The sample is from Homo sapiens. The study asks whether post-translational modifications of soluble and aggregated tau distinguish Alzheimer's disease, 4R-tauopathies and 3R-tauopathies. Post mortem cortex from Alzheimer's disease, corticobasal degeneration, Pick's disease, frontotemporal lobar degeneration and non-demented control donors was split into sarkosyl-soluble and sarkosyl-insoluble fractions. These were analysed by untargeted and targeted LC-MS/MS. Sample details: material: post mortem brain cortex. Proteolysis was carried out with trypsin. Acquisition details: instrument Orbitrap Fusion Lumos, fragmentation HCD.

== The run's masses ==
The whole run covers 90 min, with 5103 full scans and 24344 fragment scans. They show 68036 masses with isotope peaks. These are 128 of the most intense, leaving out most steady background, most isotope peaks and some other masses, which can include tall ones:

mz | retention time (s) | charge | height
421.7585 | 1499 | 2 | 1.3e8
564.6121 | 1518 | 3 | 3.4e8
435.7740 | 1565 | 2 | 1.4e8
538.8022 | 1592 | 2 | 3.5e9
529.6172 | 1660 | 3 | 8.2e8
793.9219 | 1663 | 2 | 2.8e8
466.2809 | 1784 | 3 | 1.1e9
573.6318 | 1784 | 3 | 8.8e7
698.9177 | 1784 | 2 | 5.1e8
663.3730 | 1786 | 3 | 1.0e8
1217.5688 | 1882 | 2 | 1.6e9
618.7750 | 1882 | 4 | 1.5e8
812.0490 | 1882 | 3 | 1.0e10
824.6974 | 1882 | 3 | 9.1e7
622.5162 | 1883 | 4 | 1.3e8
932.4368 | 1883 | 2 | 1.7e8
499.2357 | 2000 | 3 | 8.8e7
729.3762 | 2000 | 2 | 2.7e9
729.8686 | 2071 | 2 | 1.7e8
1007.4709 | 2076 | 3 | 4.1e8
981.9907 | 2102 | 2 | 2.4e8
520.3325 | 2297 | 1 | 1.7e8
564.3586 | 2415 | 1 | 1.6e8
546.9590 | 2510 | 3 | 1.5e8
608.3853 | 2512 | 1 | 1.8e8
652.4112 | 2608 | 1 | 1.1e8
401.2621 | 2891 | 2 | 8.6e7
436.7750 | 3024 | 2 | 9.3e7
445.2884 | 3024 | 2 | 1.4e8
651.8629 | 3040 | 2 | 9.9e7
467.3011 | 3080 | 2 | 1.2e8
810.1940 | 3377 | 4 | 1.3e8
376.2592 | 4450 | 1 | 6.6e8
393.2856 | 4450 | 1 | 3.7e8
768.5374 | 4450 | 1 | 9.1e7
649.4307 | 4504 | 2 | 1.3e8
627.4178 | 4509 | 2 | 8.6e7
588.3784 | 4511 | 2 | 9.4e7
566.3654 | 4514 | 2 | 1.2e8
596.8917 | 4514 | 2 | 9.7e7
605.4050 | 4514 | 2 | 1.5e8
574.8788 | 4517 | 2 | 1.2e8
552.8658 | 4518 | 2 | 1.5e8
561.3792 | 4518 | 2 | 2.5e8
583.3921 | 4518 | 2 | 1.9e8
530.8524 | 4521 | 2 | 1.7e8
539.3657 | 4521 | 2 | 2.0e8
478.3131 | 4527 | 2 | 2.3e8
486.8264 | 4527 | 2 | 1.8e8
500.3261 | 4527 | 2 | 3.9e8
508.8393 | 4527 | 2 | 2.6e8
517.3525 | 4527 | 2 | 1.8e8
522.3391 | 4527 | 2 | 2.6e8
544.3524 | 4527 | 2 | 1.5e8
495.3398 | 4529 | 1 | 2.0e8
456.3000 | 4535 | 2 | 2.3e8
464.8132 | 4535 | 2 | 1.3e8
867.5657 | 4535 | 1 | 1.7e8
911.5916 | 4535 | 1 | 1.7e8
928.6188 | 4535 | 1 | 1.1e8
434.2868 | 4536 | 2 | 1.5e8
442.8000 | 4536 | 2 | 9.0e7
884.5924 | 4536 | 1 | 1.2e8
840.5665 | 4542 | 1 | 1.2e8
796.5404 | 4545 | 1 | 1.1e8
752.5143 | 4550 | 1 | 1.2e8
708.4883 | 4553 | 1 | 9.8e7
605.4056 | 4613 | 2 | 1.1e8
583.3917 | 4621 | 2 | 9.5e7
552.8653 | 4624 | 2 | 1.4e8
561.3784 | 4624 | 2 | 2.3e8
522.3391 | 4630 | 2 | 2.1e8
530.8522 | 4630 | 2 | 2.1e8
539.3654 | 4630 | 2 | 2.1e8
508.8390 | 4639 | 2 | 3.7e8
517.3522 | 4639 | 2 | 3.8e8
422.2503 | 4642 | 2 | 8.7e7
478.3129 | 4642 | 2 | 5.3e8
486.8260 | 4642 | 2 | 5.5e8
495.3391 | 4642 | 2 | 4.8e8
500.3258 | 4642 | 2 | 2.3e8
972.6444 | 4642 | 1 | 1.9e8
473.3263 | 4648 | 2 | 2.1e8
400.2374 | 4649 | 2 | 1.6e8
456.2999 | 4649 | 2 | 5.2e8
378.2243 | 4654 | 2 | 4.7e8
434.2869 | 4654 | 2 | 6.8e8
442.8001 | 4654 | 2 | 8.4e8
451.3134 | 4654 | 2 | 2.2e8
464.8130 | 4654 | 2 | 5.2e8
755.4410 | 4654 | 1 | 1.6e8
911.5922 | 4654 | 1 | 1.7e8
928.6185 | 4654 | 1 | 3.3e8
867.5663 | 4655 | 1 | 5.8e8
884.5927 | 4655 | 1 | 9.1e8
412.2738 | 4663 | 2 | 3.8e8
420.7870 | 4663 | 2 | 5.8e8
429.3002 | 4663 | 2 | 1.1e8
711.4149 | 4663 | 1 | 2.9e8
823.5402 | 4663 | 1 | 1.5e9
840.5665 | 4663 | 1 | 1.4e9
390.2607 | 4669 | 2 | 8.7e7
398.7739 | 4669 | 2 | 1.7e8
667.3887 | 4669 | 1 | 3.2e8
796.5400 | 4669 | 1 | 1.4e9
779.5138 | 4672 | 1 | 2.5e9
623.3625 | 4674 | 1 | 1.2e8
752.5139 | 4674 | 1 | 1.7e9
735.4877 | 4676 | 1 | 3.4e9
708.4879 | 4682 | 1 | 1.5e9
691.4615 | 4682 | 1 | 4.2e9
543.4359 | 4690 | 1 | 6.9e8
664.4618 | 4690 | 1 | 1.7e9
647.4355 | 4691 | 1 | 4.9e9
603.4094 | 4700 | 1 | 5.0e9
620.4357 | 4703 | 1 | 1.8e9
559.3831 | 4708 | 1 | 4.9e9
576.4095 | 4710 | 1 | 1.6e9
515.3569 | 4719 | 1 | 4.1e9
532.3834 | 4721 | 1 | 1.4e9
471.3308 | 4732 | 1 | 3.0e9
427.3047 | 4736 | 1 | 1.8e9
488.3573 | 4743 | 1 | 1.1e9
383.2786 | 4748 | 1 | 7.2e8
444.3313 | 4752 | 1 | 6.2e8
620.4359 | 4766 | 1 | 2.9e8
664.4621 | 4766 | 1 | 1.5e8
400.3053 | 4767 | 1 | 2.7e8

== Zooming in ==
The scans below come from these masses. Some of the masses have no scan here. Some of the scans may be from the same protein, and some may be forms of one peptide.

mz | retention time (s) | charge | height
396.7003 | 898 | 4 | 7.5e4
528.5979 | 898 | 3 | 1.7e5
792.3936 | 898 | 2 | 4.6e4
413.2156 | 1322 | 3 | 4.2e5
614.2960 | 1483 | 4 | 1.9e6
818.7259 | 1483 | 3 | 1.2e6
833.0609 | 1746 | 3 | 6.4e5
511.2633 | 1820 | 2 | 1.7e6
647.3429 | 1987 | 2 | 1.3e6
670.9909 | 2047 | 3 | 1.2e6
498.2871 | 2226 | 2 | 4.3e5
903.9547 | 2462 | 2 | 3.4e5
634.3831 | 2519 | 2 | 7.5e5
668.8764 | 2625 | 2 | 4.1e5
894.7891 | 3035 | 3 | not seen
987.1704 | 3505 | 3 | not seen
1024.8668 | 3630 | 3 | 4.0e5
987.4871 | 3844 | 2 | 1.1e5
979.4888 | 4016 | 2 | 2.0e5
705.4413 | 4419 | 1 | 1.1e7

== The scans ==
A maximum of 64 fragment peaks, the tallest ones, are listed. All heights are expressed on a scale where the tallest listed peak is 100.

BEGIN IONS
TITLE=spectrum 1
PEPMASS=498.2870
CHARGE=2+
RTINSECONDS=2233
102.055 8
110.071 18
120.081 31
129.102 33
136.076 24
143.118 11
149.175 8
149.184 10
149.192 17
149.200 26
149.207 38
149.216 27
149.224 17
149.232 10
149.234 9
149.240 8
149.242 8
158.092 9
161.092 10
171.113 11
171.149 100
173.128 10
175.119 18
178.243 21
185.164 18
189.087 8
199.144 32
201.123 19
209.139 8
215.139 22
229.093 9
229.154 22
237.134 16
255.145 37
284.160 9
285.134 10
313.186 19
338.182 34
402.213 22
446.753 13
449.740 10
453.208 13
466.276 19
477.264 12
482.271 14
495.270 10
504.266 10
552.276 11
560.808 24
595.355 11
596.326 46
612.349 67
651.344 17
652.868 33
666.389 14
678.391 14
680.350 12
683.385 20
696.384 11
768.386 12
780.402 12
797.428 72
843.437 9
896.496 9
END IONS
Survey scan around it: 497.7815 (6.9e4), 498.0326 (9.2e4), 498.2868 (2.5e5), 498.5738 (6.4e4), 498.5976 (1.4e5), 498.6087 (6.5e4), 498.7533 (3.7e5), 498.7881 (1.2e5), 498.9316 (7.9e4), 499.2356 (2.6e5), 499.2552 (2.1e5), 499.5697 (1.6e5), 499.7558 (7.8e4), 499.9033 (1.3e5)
Peak labels:
* 110.071 = imm. H
* 120.081 = imm. F
* 171.149 = a2
* 199.144 = b2
* 237.134 = y2-H2O
* 255.145 = y2
* 313.186 = b3
* 402.213 = y3
* 495.270 = int PIFH
* 612.349 = y5
* 683.385 = y6
* 780.402 = y7-NH3
* 797.428 = y7
* 896.496 = y8
Peptide: VVNAPIFHV - very high, 99%
Source protein: 2-oxoglutarate dehydrogenase-like, mitochondrial (OGDHL, Q9ULD0) (or a close relative)

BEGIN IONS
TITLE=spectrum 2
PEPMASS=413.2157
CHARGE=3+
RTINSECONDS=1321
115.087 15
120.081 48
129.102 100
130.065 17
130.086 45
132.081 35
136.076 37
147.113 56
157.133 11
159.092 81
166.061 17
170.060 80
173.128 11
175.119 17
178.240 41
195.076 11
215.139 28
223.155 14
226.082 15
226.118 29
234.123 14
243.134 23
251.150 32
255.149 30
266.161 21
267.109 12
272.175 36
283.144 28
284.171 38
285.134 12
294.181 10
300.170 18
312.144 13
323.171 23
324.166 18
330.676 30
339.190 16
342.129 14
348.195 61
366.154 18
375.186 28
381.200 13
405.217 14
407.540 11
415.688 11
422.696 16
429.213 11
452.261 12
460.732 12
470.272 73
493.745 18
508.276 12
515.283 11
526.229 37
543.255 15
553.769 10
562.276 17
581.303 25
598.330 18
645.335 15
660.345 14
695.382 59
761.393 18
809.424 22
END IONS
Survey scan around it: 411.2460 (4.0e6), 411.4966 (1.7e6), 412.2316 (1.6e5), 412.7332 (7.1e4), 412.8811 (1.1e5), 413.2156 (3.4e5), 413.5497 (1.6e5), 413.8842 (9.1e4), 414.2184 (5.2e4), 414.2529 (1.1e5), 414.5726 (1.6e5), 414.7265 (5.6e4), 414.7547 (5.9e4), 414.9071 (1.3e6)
Peak labels:
* 129.102 = y1-H2O
* 130.086 = y1-NH3
* 147.113 = y1
* 159.092 = imm. W
* 266.161 = y2-H2O
* 272.175 = a2
* 284.171 = y2
* 300.170 = b2
* 324.166 = int SVH
* 339.190 = y6-H2O^2+
* 348.195 = y6^2+
* 405.217 = y7^2+
* 407.540 = p-NH3^3+
* 429.213 = b3
* 452.261 = y4-H2O
* 460.732 = y8-H2O^2+
* 470.272 = y4
* 526.229 = b4-NH3
* 543.255 = b4
* 581.303 = y5-NH3
* 598.330 = y5
* 695.382 = y6
* 809.424 = y7
Peptide: WLENPQSVHK - very high, 99%
Source protein: 2-oxoglutarate dehydrogenase-like, mitochondrial (OGDHL, Q9ULD0)

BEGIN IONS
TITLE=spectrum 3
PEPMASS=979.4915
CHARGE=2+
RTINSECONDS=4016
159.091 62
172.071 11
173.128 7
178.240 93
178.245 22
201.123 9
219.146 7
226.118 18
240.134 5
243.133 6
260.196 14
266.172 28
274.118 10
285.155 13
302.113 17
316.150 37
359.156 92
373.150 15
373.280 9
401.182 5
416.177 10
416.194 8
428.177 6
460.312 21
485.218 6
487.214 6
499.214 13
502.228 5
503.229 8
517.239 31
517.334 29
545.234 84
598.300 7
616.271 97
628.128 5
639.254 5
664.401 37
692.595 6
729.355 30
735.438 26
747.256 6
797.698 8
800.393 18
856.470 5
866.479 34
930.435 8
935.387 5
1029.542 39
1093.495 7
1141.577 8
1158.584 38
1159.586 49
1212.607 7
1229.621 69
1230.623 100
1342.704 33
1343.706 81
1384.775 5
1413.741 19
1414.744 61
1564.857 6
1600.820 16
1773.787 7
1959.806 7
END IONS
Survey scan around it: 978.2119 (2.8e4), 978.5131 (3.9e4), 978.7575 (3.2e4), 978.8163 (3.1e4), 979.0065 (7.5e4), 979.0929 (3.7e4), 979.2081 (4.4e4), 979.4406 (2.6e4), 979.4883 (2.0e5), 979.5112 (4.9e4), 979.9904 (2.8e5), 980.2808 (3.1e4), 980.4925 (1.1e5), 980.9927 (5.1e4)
Peak labels:
* 159.091 = imm. W
* 173.128 = int SL-CO
* 201.123 = int SL
* 226.118 = b2-H2O
* 260.196 = y2
* 274.118 = int DW-CO
* 302.113 = int DW
* 359.156 = b3
* 373.150 = int DWA
* 373.280 = y3
* 401.182 = int VDW
* 460.312 = y4
* 517.239 = a4
* 517.334 = y5
* 545.234 = b4
* 616.271 = b5
* 664.401 = y6
* 729.355 = b6
* 735.438 = y7
* 800.393 = b7
* 866.479 = y8
* 1029.542 = y9
* 1158.584 = y10
* 1159.586 = y10 M+1
* 1229.621 = y11
* 1230.623 = y11 M+1
* 1342.704 = y12
* 1413.741 = y13
Peptide: [Carbamyl]-TVDWALAEYMAFGSLLK - high, 90%
Source protein: 2-oxoglutarate dehydrogenase-like, mitochondrial (OGDHL, Q9ULD0) (or a close relative)

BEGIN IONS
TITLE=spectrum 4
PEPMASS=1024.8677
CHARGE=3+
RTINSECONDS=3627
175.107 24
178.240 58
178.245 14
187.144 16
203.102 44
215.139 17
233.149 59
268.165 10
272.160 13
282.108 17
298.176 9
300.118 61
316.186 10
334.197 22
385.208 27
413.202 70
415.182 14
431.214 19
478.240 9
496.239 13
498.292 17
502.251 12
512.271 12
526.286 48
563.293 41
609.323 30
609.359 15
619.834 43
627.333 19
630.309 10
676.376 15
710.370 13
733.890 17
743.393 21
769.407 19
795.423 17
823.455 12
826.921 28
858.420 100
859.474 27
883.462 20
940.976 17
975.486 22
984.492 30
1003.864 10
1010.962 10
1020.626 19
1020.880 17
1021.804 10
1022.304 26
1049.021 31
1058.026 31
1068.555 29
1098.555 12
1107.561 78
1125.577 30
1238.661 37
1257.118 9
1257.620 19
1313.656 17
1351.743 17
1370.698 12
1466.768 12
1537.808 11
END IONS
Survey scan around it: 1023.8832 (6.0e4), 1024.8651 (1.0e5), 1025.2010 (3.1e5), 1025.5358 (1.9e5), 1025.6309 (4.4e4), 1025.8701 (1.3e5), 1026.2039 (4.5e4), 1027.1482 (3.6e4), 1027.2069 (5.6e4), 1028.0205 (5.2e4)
Peak labels:
* 175.107 = int TT-CO
* 203.102 = int TT
* 215.139 = y2-H2O
* 233.149 = y2
* 268.165 = int PLG
* 282.108 = int PSD-H2O
* 300.118 = int PSD
* 316.186 = y3-H2O
* 334.197 = y3
* 413.202 = b4-H2O
* 415.182 = int LDAD
* 431.214 = b4
* 478.240 = b9^2+
* 502.251 = b5
* 526.286 = int PSDLI
* 563.293 = b11^2+
* 609.359 = int PLGILD
* 619.834 = b12^2+
* 627.333 = int PSDLIT
* 630.309 = b6
* 676.376 = b13^2+
* 733.890 = b14^2+
* 743.393 = b7
* 769.407 = b15^2+
* 826.921 = b16^2+
* 858.420 = b8
* 859.474 = y8
* 883.462 = b17^2+
* 940.976 = b18^2+
* 975.486 = b19-H2O^2+
* 984.492 = b19^2+
* 1049.021 = b20-H2O^2+
* 1058.026 = b20^2+
* 1068.555 = b10
* 1098.555 = b21-H2O^2+
* 1107.561 = b21^2+
* 1125.577 = b11
* 1238.661 = b12
* 1257.118 = b24^2+
* 1257.620 = b24^2+ M+1
* 1313.656 = b25^2+
* 1351.743 = b13
* 1466.768 = b14
* 1537.808 = b15
Peptide: GHHVAQLDPLGILDADLDSFVPSDLITTI - very high, 99%
Source protein: 2-oxoglutarate dehydrogenase-like, mitochondrial (OGDHL, Q9ULD0)

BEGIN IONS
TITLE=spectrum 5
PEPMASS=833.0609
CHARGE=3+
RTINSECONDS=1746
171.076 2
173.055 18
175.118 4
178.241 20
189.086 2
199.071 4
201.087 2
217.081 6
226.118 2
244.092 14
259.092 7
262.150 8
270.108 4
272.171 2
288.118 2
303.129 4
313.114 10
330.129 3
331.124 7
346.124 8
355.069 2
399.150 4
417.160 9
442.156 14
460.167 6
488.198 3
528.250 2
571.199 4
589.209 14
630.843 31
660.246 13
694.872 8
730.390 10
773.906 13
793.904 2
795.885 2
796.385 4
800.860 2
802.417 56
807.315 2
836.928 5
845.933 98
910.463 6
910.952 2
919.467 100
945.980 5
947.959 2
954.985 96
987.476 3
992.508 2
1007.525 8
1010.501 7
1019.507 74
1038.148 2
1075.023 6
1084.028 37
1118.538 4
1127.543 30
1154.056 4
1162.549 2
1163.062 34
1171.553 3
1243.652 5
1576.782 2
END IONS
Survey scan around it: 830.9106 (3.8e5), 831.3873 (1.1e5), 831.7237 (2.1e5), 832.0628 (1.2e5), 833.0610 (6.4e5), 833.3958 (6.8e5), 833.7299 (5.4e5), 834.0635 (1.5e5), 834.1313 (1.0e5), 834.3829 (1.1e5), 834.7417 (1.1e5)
Peak labels:
* 173.055 = b1
* 175.118 = y1
* 189.086 = int SE-CO
* 199.071 = int SE-H2O
* 201.087 = int EA
* 217.081 = int SE
* 226.118 = int QP
* 244.092 = b2
* 259.092 = int EE
* 262.150 = y2
* 270.108 = int ASE-H2O
* 288.118 = int ASE
* 303.129 = a3
* 313.114 = b3-H2O
* 330.129 = int EEA
* 331.124 = b3
* 346.124 = int SEE
* 417.160 = int ASEE
* 442.156 = b4-H2O
* 460.167 = b4
* 528.250 = y4
* 571.199 = b5-H2O
* 589.209 = b5
* 630.843 = y11^2+
* 660.246 = b6
* 694.872 = y12^2+
* 730.390 = y13^2+
* 773.906 = y14^2+
* 793.904 = y15-NH3^2+
* 802.417 = y15^2+
* 807.315 = b7
* 836.928 = y16-H2O^2+
* 845.933 = y16^2+
* 910.952 = y17-NH3^2+
* 919.467 = y17^2+
* 945.980 = y18-H2O^2+
* 954.985 = y18^2+
* 1007.525 = y9
* 1010.501 = y19-H2O^2+
* 1019.507 = y19^2+
* 1075.023 = y20-H2O^2+
* 1084.028 = y20^2+
* 1127.543 = y21^2+
* 1154.056 = y22-H2O^2+
* 1163.062 = y22^2+
* 1243.652 = y11-NH3
Peptide: [Carbamyl]-EASEEAFSGSAQPRPPSVVHESR - high, 90%
Source protein: 2-oxoglutarate dehydrogenase-like, mitochondrial (OGDHL, Q9ULD0)

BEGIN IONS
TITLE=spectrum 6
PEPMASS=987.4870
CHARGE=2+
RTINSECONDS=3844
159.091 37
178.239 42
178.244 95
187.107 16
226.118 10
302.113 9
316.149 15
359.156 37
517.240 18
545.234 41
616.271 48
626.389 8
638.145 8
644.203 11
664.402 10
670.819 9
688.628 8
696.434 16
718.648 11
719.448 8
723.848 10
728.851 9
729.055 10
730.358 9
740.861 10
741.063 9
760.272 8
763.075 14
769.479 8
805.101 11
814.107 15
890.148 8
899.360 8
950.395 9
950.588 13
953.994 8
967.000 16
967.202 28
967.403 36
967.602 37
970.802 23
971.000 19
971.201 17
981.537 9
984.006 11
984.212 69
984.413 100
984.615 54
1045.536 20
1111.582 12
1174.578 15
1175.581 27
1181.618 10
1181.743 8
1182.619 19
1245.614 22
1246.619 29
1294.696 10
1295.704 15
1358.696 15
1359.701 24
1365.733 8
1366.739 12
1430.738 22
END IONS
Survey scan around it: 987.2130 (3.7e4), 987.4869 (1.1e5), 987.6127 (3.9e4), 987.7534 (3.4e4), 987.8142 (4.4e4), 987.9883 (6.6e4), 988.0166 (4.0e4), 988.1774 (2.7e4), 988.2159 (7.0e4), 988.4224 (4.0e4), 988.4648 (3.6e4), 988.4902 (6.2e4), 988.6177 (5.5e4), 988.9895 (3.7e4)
Peak labels:
* 159.091 = imm. W
* 226.118 = b2-H2O
* 359.156 = b3
* 517.240 = a4
* 545.234 = b4
* 616.271 = b5
* 664.402 = y6
* 981.537 = y9-CH4SO
* 1045.536 = y9
* 1174.578 = y10
* 1181.618 = y11-CH4SO
* 1245.614 = y11
* 1246.619 = y11 M+1
* 1294.696 = y12-CH4SO
* 1295.704 = y12-CH4SO M+1
* 1358.696 = y12
* 1359.701 = y12 M+1
* 1365.733 = y13-CH4SO
* 1366.739 = y13-CH4SO M+1
Peptide: [Carbamyl]-TVDWALAEYM[Oxidation]AFGSLLK - low, 40%
Source protein: 2-oxoglutarate dehydrogenase-like, mitochondrial (OGDHL, Q9ULD0) (or a close relative), if the peptide is right

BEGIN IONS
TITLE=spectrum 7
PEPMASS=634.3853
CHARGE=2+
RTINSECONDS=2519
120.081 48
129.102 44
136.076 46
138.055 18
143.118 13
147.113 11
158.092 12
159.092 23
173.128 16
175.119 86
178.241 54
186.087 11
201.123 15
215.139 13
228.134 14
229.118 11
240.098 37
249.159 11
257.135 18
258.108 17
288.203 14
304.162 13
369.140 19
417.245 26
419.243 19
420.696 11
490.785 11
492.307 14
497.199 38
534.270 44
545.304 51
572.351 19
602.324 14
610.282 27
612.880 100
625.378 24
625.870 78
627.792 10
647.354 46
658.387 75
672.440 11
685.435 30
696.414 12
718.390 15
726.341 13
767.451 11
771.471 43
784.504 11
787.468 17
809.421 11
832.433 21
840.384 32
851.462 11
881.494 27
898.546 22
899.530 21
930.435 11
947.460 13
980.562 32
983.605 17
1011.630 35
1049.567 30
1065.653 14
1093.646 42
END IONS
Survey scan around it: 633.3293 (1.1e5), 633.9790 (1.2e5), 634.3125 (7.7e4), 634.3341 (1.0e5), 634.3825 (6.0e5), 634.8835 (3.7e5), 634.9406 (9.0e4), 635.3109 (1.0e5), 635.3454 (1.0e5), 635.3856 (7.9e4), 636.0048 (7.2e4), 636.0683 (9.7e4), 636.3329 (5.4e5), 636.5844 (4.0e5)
Peak labels:
* 158.092 = y1-NH3
* 175.119 = y1
* 257.135 = b2
* 288.203 = y2
* 490.785 = b9^2+
* 572.351 = y5
* 625.378 = p-H2O^2+
* 625.870 = p-NH3^2+
* 685.435 = y6
* 696.414 = b6
* 767.451 = b7
* 784.504 = y7
* 881.494 = b8
* 898.546 = y8
* 980.562 = b9
* 1011.630 = y9
* 1065.653 = a10
* 1093.646 = b10
Peptide: [Carbamyl]-GRLNVLANVIR - low, 60%
Source protein: 2-oxoglutarate dehydrogenase-like, mitochondrial (OGDHL, Q9ULD0) (or a close relative), if the peptide is right

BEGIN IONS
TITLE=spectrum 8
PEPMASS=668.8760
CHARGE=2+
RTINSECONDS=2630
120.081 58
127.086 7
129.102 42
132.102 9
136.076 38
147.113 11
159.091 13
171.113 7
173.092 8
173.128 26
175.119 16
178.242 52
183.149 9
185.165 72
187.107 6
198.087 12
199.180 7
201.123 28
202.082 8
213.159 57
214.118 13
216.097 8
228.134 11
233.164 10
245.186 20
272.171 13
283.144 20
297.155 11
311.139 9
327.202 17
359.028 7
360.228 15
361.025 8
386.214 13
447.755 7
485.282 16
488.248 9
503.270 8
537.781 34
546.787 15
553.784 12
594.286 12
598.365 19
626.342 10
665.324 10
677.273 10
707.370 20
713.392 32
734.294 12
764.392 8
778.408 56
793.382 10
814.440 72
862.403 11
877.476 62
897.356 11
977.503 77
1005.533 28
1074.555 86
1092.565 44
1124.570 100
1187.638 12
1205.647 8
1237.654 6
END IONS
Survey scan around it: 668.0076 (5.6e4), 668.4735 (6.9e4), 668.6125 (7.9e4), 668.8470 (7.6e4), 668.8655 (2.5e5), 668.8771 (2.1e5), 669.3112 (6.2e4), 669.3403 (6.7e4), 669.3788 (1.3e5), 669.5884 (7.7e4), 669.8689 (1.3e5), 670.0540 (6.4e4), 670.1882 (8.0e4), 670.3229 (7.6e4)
Peak labels:
* 132.102 = y1
* 185.165 = a2
* 213.159 = b2
* 245.186 = y2
* 503.270 = b9^2+
* 537.781 = b10-H2O^2+
* 546.787 = b10^2+
* 594.286 = b5
* 707.370 = b6
* 778.408 = b7
* 877.476 = b8
* 1005.533 = b9
* 1074.555 = b10-H2O
* 1092.565 = b10
* 1187.638 = b11-H2O
* 1205.647 = b11
Peptide: LVEDHLAVQSLI - very high, 99%
Source protein: 2-oxoglutarate dehydrogenase-like, mitochondrial (OGDHL, Q9ULD0) (or a close relative)

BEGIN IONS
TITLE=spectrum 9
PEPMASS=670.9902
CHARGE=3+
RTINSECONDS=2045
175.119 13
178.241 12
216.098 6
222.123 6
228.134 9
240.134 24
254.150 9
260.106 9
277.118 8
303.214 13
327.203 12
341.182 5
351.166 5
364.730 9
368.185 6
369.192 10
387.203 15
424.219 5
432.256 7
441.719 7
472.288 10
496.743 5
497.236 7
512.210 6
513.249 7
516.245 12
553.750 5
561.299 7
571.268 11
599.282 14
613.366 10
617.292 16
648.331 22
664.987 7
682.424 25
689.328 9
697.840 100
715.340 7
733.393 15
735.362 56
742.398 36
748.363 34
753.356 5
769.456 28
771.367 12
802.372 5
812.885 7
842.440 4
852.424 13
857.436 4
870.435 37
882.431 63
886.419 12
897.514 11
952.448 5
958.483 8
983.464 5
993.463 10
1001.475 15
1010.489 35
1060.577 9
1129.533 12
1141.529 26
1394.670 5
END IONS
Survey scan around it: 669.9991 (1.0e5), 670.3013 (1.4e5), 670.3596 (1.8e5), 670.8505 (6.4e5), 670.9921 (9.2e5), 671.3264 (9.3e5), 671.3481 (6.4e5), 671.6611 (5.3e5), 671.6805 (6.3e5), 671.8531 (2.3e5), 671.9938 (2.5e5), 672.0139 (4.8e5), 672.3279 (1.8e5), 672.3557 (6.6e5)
Peak labels:
* 175.119 = y1
* 222.123 = b2-H2O
* 240.134 = b2
* 254.150 = int PGV
* 260.106 = int MQ
* 277.118 = int FE
* 303.214 = y2
* 368.185 = y6^2+
* 369.192 = b3-H2O
* 387.203 = b3
* 432.256 = y3
* 441.719 = y7^2+
* 496.743 = y8-H2O^2+
* 497.236 = y8-NH3^2+
* 513.249 = int PGVMQ
* 516.245 = b4
* 561.299 = y4
* 571.268 = y9^2+
* 599.282 = b5-H2O
* 617.292 = b5
* 648.331 = y5
* 664.987 = p-H2O^3+
* 689.328 = y12-NH3^2+
* 697.840 = y12^2+
* 735.362 = y6
* 748.363 = y13^2+
* 753.356 = b7-H2O
* 771.367 = b7
* 812.885 = y14^2+
* 842.440 = a8
* 852.424 = b8-H2O
* 870.435 = b8
* 882.431 = y7
* 886.419 = y15^2+
* 983.464 = b9-H2O
* 993.463 = y8-NH3
* 1001.475 = b9
* 1010.489 = y8
* 1129.533 = b10
* 1141.529 = y9
* 1394.670 = y12
Peptide: [Gln->pyro-Glu]-QKFETPGVMQFSSEEKR - very high, 99%
Source protein: 2-oxoglutarate dehydrogenase-like, mitochondrial (OGDHL, Q9ULD0)

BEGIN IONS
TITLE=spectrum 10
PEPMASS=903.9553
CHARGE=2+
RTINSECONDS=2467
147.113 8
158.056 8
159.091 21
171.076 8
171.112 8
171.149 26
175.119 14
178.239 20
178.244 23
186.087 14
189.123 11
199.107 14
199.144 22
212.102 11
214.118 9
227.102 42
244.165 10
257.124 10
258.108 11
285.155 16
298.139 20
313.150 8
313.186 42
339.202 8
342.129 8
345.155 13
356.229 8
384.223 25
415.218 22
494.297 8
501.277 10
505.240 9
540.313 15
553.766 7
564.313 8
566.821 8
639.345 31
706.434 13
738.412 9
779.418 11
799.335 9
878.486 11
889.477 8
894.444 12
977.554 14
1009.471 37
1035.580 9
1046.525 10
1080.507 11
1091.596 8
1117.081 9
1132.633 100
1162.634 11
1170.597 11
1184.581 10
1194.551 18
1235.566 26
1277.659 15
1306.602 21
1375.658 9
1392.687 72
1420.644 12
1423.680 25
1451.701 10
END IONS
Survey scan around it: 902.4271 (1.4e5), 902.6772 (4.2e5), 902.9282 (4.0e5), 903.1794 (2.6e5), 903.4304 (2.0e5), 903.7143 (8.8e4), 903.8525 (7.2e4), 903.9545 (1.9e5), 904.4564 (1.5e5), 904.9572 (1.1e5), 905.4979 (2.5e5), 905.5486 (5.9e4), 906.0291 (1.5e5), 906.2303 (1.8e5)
Relative to scan 1, the neutral mass is about 811.34 Da heavier. Shared peaks include scan 1's b2 and b3. Shifted by that mass: that scan's y5 to 1423.680 (y13 here).
Peak labels:
* 171.112 = y2-H2O
* 171.149 = a2
* 189.123 = y2
* 199.144 = b2
* 285.155 = int VNA
* 298.139 = int PEA
* 313.186 = b3
* 342.129 = int DPE
* 356.229 = a4
* 384.223 = b4
* 415.218 = y4
* 878.486 = b8
* 977.554 = b9
* 1091.596 = b10
* 1162.634 = b11
* 1277.659 = b12
* 1375.658 = b13-NH3
* 1392.687 = b13
* 1423.680 = y13
Peptide: VVNAPIFHVNADDPEAV - very high, 99%
Source protein: 2-oxoglutarate dehydrogenase-like, mitochondrial (OGDHL, Q9ULD0)

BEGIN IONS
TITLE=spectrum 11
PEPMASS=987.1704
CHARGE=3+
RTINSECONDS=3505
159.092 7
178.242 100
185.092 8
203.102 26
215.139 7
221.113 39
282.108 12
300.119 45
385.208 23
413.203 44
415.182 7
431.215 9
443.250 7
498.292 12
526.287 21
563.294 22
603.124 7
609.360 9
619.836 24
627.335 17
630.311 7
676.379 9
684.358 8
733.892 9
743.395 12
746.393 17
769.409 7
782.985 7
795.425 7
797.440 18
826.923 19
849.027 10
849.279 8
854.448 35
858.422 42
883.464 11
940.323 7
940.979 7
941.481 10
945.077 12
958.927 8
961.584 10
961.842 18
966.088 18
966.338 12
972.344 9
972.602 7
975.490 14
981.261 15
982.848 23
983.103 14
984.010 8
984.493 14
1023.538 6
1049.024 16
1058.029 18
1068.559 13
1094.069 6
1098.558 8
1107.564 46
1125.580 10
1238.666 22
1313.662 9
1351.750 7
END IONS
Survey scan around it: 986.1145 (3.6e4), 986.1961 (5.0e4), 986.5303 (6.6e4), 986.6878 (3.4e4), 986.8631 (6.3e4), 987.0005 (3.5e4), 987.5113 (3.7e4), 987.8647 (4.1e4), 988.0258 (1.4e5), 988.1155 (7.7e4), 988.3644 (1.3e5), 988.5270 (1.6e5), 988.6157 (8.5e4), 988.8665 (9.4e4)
Against scan 4, the neutral mass is about 113.09 Da lighter. Recurring here: scan 4's b15^2+, b16^2+, b17^2+, b18^2+, b19^2+, b20^2+, b21^2+ and b25^2+. Shifted by that mass: scan 4's y8 to 746.393 (y7 here).
Peak labels:
* 185.092 = int PS
* 203.102 = y2-H2O
* 215.139 = int IT
* 221.113 = y2
* 282.108 = int PSD-H2O
* 300.119 = int PSD
* 413.203 = b4-H2O
* 415.182 = int LDAD
* 431.215 = b4
* 443.250 = int DLIT
* 526.287 = int PSDLI
* 563.294 = b11^2+
* 609.360 = int PLGILD
* 619.836 = b12^2+
* 627.335 = int PSDLIT
* 630.311 = b6
* 676.379 = b13^2+
* 733.892 = b14^2+
* 743.395 = b7
* 746.393 = y7
* 769.409 = b15^2+
* 826.923 = b16^2+
* 858.422 = b8
* 883.464 = b17^2+
* 940.979 = b18^2+
* 941.481 = b18^2+ M+1
* 975.490 = b19-H2O^2+
* 984.493 = b19^2+
* 1049.024 = b20-H2O^2+
* 1058.029 = b20^2+
* 1068.559 = b10
* 1098.558 = b21-H2O^2+
* 1107.564 = b21^2+
* 1125.580 = b11
* 1238.666 = b12
* 1313.662 = b25^2+
* 1351.750 = b13
Peptide: GHHVAQLDPLGILDADLDSFVPSDLITT - very high, 99%
Source protein: 2-oxoglutarate dehydrogenase-like, mitochondrial (OGDHL, Q9ULD0)

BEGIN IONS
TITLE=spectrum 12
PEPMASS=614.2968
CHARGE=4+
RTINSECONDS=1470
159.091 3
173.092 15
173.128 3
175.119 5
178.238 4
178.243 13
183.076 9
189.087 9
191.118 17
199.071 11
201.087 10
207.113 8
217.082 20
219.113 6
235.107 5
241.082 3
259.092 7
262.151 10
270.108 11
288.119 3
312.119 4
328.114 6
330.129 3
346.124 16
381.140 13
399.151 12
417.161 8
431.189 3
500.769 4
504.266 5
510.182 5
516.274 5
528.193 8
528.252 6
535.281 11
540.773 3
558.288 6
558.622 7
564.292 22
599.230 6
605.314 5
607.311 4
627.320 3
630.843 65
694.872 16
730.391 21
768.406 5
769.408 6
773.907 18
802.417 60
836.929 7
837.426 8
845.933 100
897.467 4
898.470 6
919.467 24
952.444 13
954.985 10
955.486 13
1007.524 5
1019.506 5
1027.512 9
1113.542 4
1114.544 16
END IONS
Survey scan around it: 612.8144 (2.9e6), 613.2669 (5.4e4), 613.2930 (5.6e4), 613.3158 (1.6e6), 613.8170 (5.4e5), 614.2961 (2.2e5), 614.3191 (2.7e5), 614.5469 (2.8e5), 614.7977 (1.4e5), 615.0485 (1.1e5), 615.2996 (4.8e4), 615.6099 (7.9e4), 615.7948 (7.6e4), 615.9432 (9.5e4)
Relative to scan 5, the neutral mass is about 43.00 Da lighter. Recurring here: that scan's y12^2+, y13^2+, y14^2+, y15^2+, y16^2+, y17^2+, y18^2+ and y19^2+. Shifted by that mass: scan 5's b2 to 201.087, b3 to 288.119, b4 to 417.161.
Peak labels:
* 173.092 = a2
* 175.119 = y1
* 183.076 = b2-H2O
* 189.087 = int SE-CO
* 191.118 = int AF-CO
* 199.071 = int SE-H2O
* 201.087 = b2
* 207.113 = int FS-CO
* 217.082 = int SE
* 219.113 = int AF
* 235.107 = int FS
* 241.082 = int EE-H2O
* 259.092 = int EE
* 262.151 = y2
* 270.108 = b3-H2O
* 288.119 = b3
* 312.119 = int EEA-H2O
* 328.114 = int SEE-H2O
* 330.129 = int EEA
* 346.124 = int SEE
* 399.151 = b4-H2O
* 417.161 = b4
* 504.266 = y9^2+
* 516.274 = y14^3+
* 528.193 = b5-H2O
* 528.252 = y4
* 535.281 = y15^3+
* 564.292 = y16^3+
* 599.230 = b6-H2O
* 627.320 = y5
* 630.843 = y11^2+
* 694.872 = y12^2+
* 730.391 = y13^2+
* 773.907 = y14^2+
* 802.417 = y15^2+
* 836.929 = y16-H2O^2+
* 837.426 = y16-NH3^2+
* 845.933 = y16^2+
* 919.467 = y17^2+
* 954.985 = y18^2+
* 955.486 = y18^2+ M+1
* 1007.524 = y9
* 1019.506 = y19^2+
Peptide: EASEEAFSGSAQPRPPSVVHESR - very high, 99%
Source protein: 2-oxoglutarate dehydrogenase-like, mitochondrial (OGDHL, Q9ULD0)

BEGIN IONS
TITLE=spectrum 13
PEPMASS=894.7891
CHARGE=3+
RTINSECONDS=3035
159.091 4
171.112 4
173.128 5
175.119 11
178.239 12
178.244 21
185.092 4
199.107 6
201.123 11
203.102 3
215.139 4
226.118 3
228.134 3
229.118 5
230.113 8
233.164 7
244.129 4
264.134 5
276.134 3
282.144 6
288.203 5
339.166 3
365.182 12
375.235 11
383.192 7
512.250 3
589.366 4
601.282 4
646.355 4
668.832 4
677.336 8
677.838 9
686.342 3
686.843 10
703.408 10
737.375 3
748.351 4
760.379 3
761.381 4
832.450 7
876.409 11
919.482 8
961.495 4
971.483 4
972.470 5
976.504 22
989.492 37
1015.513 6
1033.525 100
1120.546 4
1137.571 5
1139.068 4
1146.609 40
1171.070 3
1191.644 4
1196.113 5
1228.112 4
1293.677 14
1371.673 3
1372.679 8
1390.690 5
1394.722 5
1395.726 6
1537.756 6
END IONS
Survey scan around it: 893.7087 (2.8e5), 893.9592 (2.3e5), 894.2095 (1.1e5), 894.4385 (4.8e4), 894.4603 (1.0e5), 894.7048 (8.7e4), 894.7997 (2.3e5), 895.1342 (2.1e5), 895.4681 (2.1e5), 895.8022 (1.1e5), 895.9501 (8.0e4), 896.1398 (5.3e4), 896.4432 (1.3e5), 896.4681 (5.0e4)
Peak labels:
* 171.112 = int IG
* 175.119 = y1
* 185.092 = int TT-H2O
* 199.107 = int PT
* 201.123 = a2
* 203.102 = int TT
* 215.139 = int TL
* 228.134 = int IGG
* 229.118 = b2
* 244.129 = int DK
* 276.134 = int FQ
* 288.203 = y2
* 375.235 = y3
* 589.366 = y5
* 601.282 = b5
* 686.342 = b12-H2O^2+
* 703.408 = y6
* 748.351 = b6
* 832.450 = y7
* 876.409 = b7
* 919.482 = y8
* 961.495 = a8
* 971.483 = b8-H2O
* 972.470 = b8-NH3
* 976.504 = y9
* 989.492 = b8
* 1015.513 = y10-H2O
* 1033.525 = y10
* 1146.609 = y11
* 1293.677 = y12
* 1371.673 = b12-H2O
* 1394.722 = y13
* 1395.726 = y13 M+1
Peptide: DLDKEFQLPTTTFIGGSENTLSLR - very high, 99%
Source protein: 2-oxoglutarate dehydrogenase-like, mitochondrial (OGDHL, Q9ULD0)

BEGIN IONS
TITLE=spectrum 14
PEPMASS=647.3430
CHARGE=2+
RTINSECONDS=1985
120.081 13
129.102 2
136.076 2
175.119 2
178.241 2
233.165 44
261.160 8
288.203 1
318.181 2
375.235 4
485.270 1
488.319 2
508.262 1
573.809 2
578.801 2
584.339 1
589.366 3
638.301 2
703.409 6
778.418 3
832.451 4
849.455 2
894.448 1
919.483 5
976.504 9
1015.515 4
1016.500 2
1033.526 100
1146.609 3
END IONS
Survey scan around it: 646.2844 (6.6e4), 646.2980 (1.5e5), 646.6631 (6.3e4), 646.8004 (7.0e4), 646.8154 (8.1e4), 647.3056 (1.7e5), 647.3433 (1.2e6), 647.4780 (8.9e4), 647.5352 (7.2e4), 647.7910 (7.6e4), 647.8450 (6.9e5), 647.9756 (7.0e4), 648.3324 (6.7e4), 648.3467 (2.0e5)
Compared with scan 13, the neutral mass is about 1388.67 Da lighter. Recurring here: that scan's y3, y5, y6, y7, y8, y9, y10 and y11.
Peak labels:
* 120.081 = imm. F
* 175.119 = y1
* 233.165 = a2
* 261.160 = b2
* 288.203 = y2
* 318.181 = b3
* 375.235 = y3
* 488.319 = y4
* 508.262 = y10-H2O^2+
* 573.809 = y11^2+
* 589.366 = y5
* 703.409 = y6
* 832.451 = y7
* 919.483 = y8
* 976.504 = y9
* 1015.515 = y10-H2O
* 1016.500 = y10-NH3
* 1033.526 = y10
* 1146.609 = y11
Peptide: FIGGSENTLSLR - very high, 99%
Source protein: 2-oxoglutarate dehydrogenase-like, mitochondrial (OGDHL, Q9ULD0)

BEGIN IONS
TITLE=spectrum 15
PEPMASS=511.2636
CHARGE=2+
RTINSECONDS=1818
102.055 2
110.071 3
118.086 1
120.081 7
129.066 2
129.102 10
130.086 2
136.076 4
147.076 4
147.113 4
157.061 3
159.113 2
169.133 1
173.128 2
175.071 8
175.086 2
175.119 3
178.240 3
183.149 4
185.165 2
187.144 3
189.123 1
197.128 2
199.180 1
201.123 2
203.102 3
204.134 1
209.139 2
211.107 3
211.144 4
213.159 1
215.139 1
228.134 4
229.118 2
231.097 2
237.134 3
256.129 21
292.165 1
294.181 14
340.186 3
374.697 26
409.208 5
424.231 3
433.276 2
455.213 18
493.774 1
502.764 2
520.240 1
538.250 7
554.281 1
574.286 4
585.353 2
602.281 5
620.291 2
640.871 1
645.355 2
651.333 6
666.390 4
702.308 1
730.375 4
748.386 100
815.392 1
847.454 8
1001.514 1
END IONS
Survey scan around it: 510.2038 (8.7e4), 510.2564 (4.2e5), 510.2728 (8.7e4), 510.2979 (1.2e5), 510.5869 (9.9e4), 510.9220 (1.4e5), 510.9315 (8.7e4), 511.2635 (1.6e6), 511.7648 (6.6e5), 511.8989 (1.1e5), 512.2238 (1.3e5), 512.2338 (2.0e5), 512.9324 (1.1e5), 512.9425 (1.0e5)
Peak labels:
* 102.055 = imm. E
* 120.081 = imm. F
* 129.102 = y1-H2O
* 130.086 = y1-NH3
* 147.076 = a2
* 147.113 = y1
* 157.061 = b2-H2O
* 169.133 = int VP-CO
* 175.071 = b2
* 183.149 = int PL-CO
* 197.128 = int VP
* 211.144 = int PL
* 256.129 = b3-H2O
* 294.181 = y2
* 340.186 = int PLE
* 374.697 = y6^2+
* 409.208 = y3
* 424.231 = y7^2+
* 455.213 = int PLED
* 520.240 = y4-H2O
* 538.250 = y4
* 602.281 = int PLEDF
* 651.333 = y5
* 730.375 = y6-H2O
* 748.386 = y6
* 847.454 = y7
Peptide: SSVPLEDFK - very high, 99%
Source protein: 2-oxoglutarate dehydrogenase-like, mitochondrial (OGDHL, Q9ULD0)

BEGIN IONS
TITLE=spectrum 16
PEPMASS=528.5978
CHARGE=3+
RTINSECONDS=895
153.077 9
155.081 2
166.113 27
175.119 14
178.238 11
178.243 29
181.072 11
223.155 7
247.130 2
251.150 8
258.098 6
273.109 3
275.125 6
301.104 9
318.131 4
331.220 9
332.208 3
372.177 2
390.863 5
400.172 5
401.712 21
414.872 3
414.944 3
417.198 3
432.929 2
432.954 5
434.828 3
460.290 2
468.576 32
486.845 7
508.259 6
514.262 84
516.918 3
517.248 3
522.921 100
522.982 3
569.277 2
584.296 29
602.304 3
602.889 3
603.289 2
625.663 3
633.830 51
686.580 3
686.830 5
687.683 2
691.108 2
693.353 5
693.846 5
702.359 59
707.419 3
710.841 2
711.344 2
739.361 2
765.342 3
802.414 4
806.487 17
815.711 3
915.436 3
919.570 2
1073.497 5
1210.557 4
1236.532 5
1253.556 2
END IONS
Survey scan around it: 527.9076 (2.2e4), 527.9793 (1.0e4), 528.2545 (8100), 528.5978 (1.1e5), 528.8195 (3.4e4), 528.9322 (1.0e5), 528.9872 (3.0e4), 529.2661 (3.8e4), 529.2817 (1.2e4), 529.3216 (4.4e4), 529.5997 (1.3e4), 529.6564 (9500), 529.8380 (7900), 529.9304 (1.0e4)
Peak labels:
* 153.077 = a1
* 166.113 = y2^2+
* 175.119 = y1
* 181.072 = b1
* 223.155 = int LH-CO
* 251.150 = int LH
* 318.131 = b2
* 331.220 = y2
* 401.712 = y6^2+
* 417.198 = b3
* 468.576 = y11^3+
* 522.921 = p-NH3^3+
* 584.296 = y9^2+
* 633.830 = y10^2+
* 693.353 = y11-H2O^2+
* 693.846 = y11-NH3^2+
* 702.359 = y11^2+
* 802.414 = y6
* 1236.532 = b10-NH3
* 1253.556 = b10
Peptide: [Carbamyl]-HHVLHDQEVDRR - high, 85%
Source protein: 2-oxoglutarate dehydrogenase-like, mitochondrial (OGDHL, Q9ULD0)

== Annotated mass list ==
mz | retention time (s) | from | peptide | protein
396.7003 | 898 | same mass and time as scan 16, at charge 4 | [Carbamyl]-HHVLHDQEVDRR | OGDHL
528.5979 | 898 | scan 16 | [Carbamyl]-HHVLHDQEVDRR | OGDHL
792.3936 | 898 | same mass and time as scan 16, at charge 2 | [Carbamyl]-HHVLHDQEVDRR | OGDHL
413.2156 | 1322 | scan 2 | WLENPQSVHK | OGDHL
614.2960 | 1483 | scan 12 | EASEEAFSGSAQPRPPSVVHESR | OGDHL
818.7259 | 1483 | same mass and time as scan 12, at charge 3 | EASEEAFSGSAQPRPPSVVHESR | OGDHL
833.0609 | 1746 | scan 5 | [Carbamyl]-EASEEAFSGSAQPRPPSVVHESR | OGDHL
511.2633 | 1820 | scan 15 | SSVPLEDFK | OGDHL
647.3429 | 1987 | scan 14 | FIGGSENTLSLR | OGDHL
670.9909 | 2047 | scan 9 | [Gln->pyro-Glu]-QKFETPGVMQFSSEEKR | OGDHL
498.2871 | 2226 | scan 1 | VVNAPIFHV | OGDHL (or a close relative)
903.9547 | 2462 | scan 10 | VVNAPIFHVNADDPEAV | OGDHL
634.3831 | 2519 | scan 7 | [Carbamyl]-GRLNVLANVIR (uncertain) | OGDHL (or a close relative), if the peptide is right
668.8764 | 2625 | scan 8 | LVEDHLAVQSLI | OGDHL (or a close relative)
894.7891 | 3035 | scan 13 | DLDKEFQLPTTTFIGGSENTLSLR | OGDHL
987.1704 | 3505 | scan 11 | GHHVAQLDPLGILDADLDSFVPSDLITT | OGDHL
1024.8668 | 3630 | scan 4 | GHHVAQLDPLGILDADLDSFVPSDLITTI | OGDHL
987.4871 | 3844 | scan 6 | [Carbamyl]-TVDWALAEYM[Oxidation]AFGSLLK (only a guess) | OGDHL (or a close relative), if the peptide is right
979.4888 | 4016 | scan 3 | [Carbamyl]-TVDWALAEYMAFGSLLK | OGDHL (or a close relative)
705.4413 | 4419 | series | probably an ethoxylated polymer, in a series 44.026 Da apart in neutral mass | -

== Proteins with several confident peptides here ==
- Scans 1, 2, 3, 4, 5, 8, 9, 10, 11, 12, 13, 14, 15 and 16: 13 peptides of 2-oxoglutarate dehydrogenase-like, mitochondrial (OGDHL, Q9ULD0). These scans cover residues 59-68, 76-98, 110-121, 128-156, 168-191, 223-239, 454-470, 609-617, 637-653 and 674-685 of its 1010 residues. 3 of the peptides could also come from a close relative. Scans 6 and 7 may belong here too.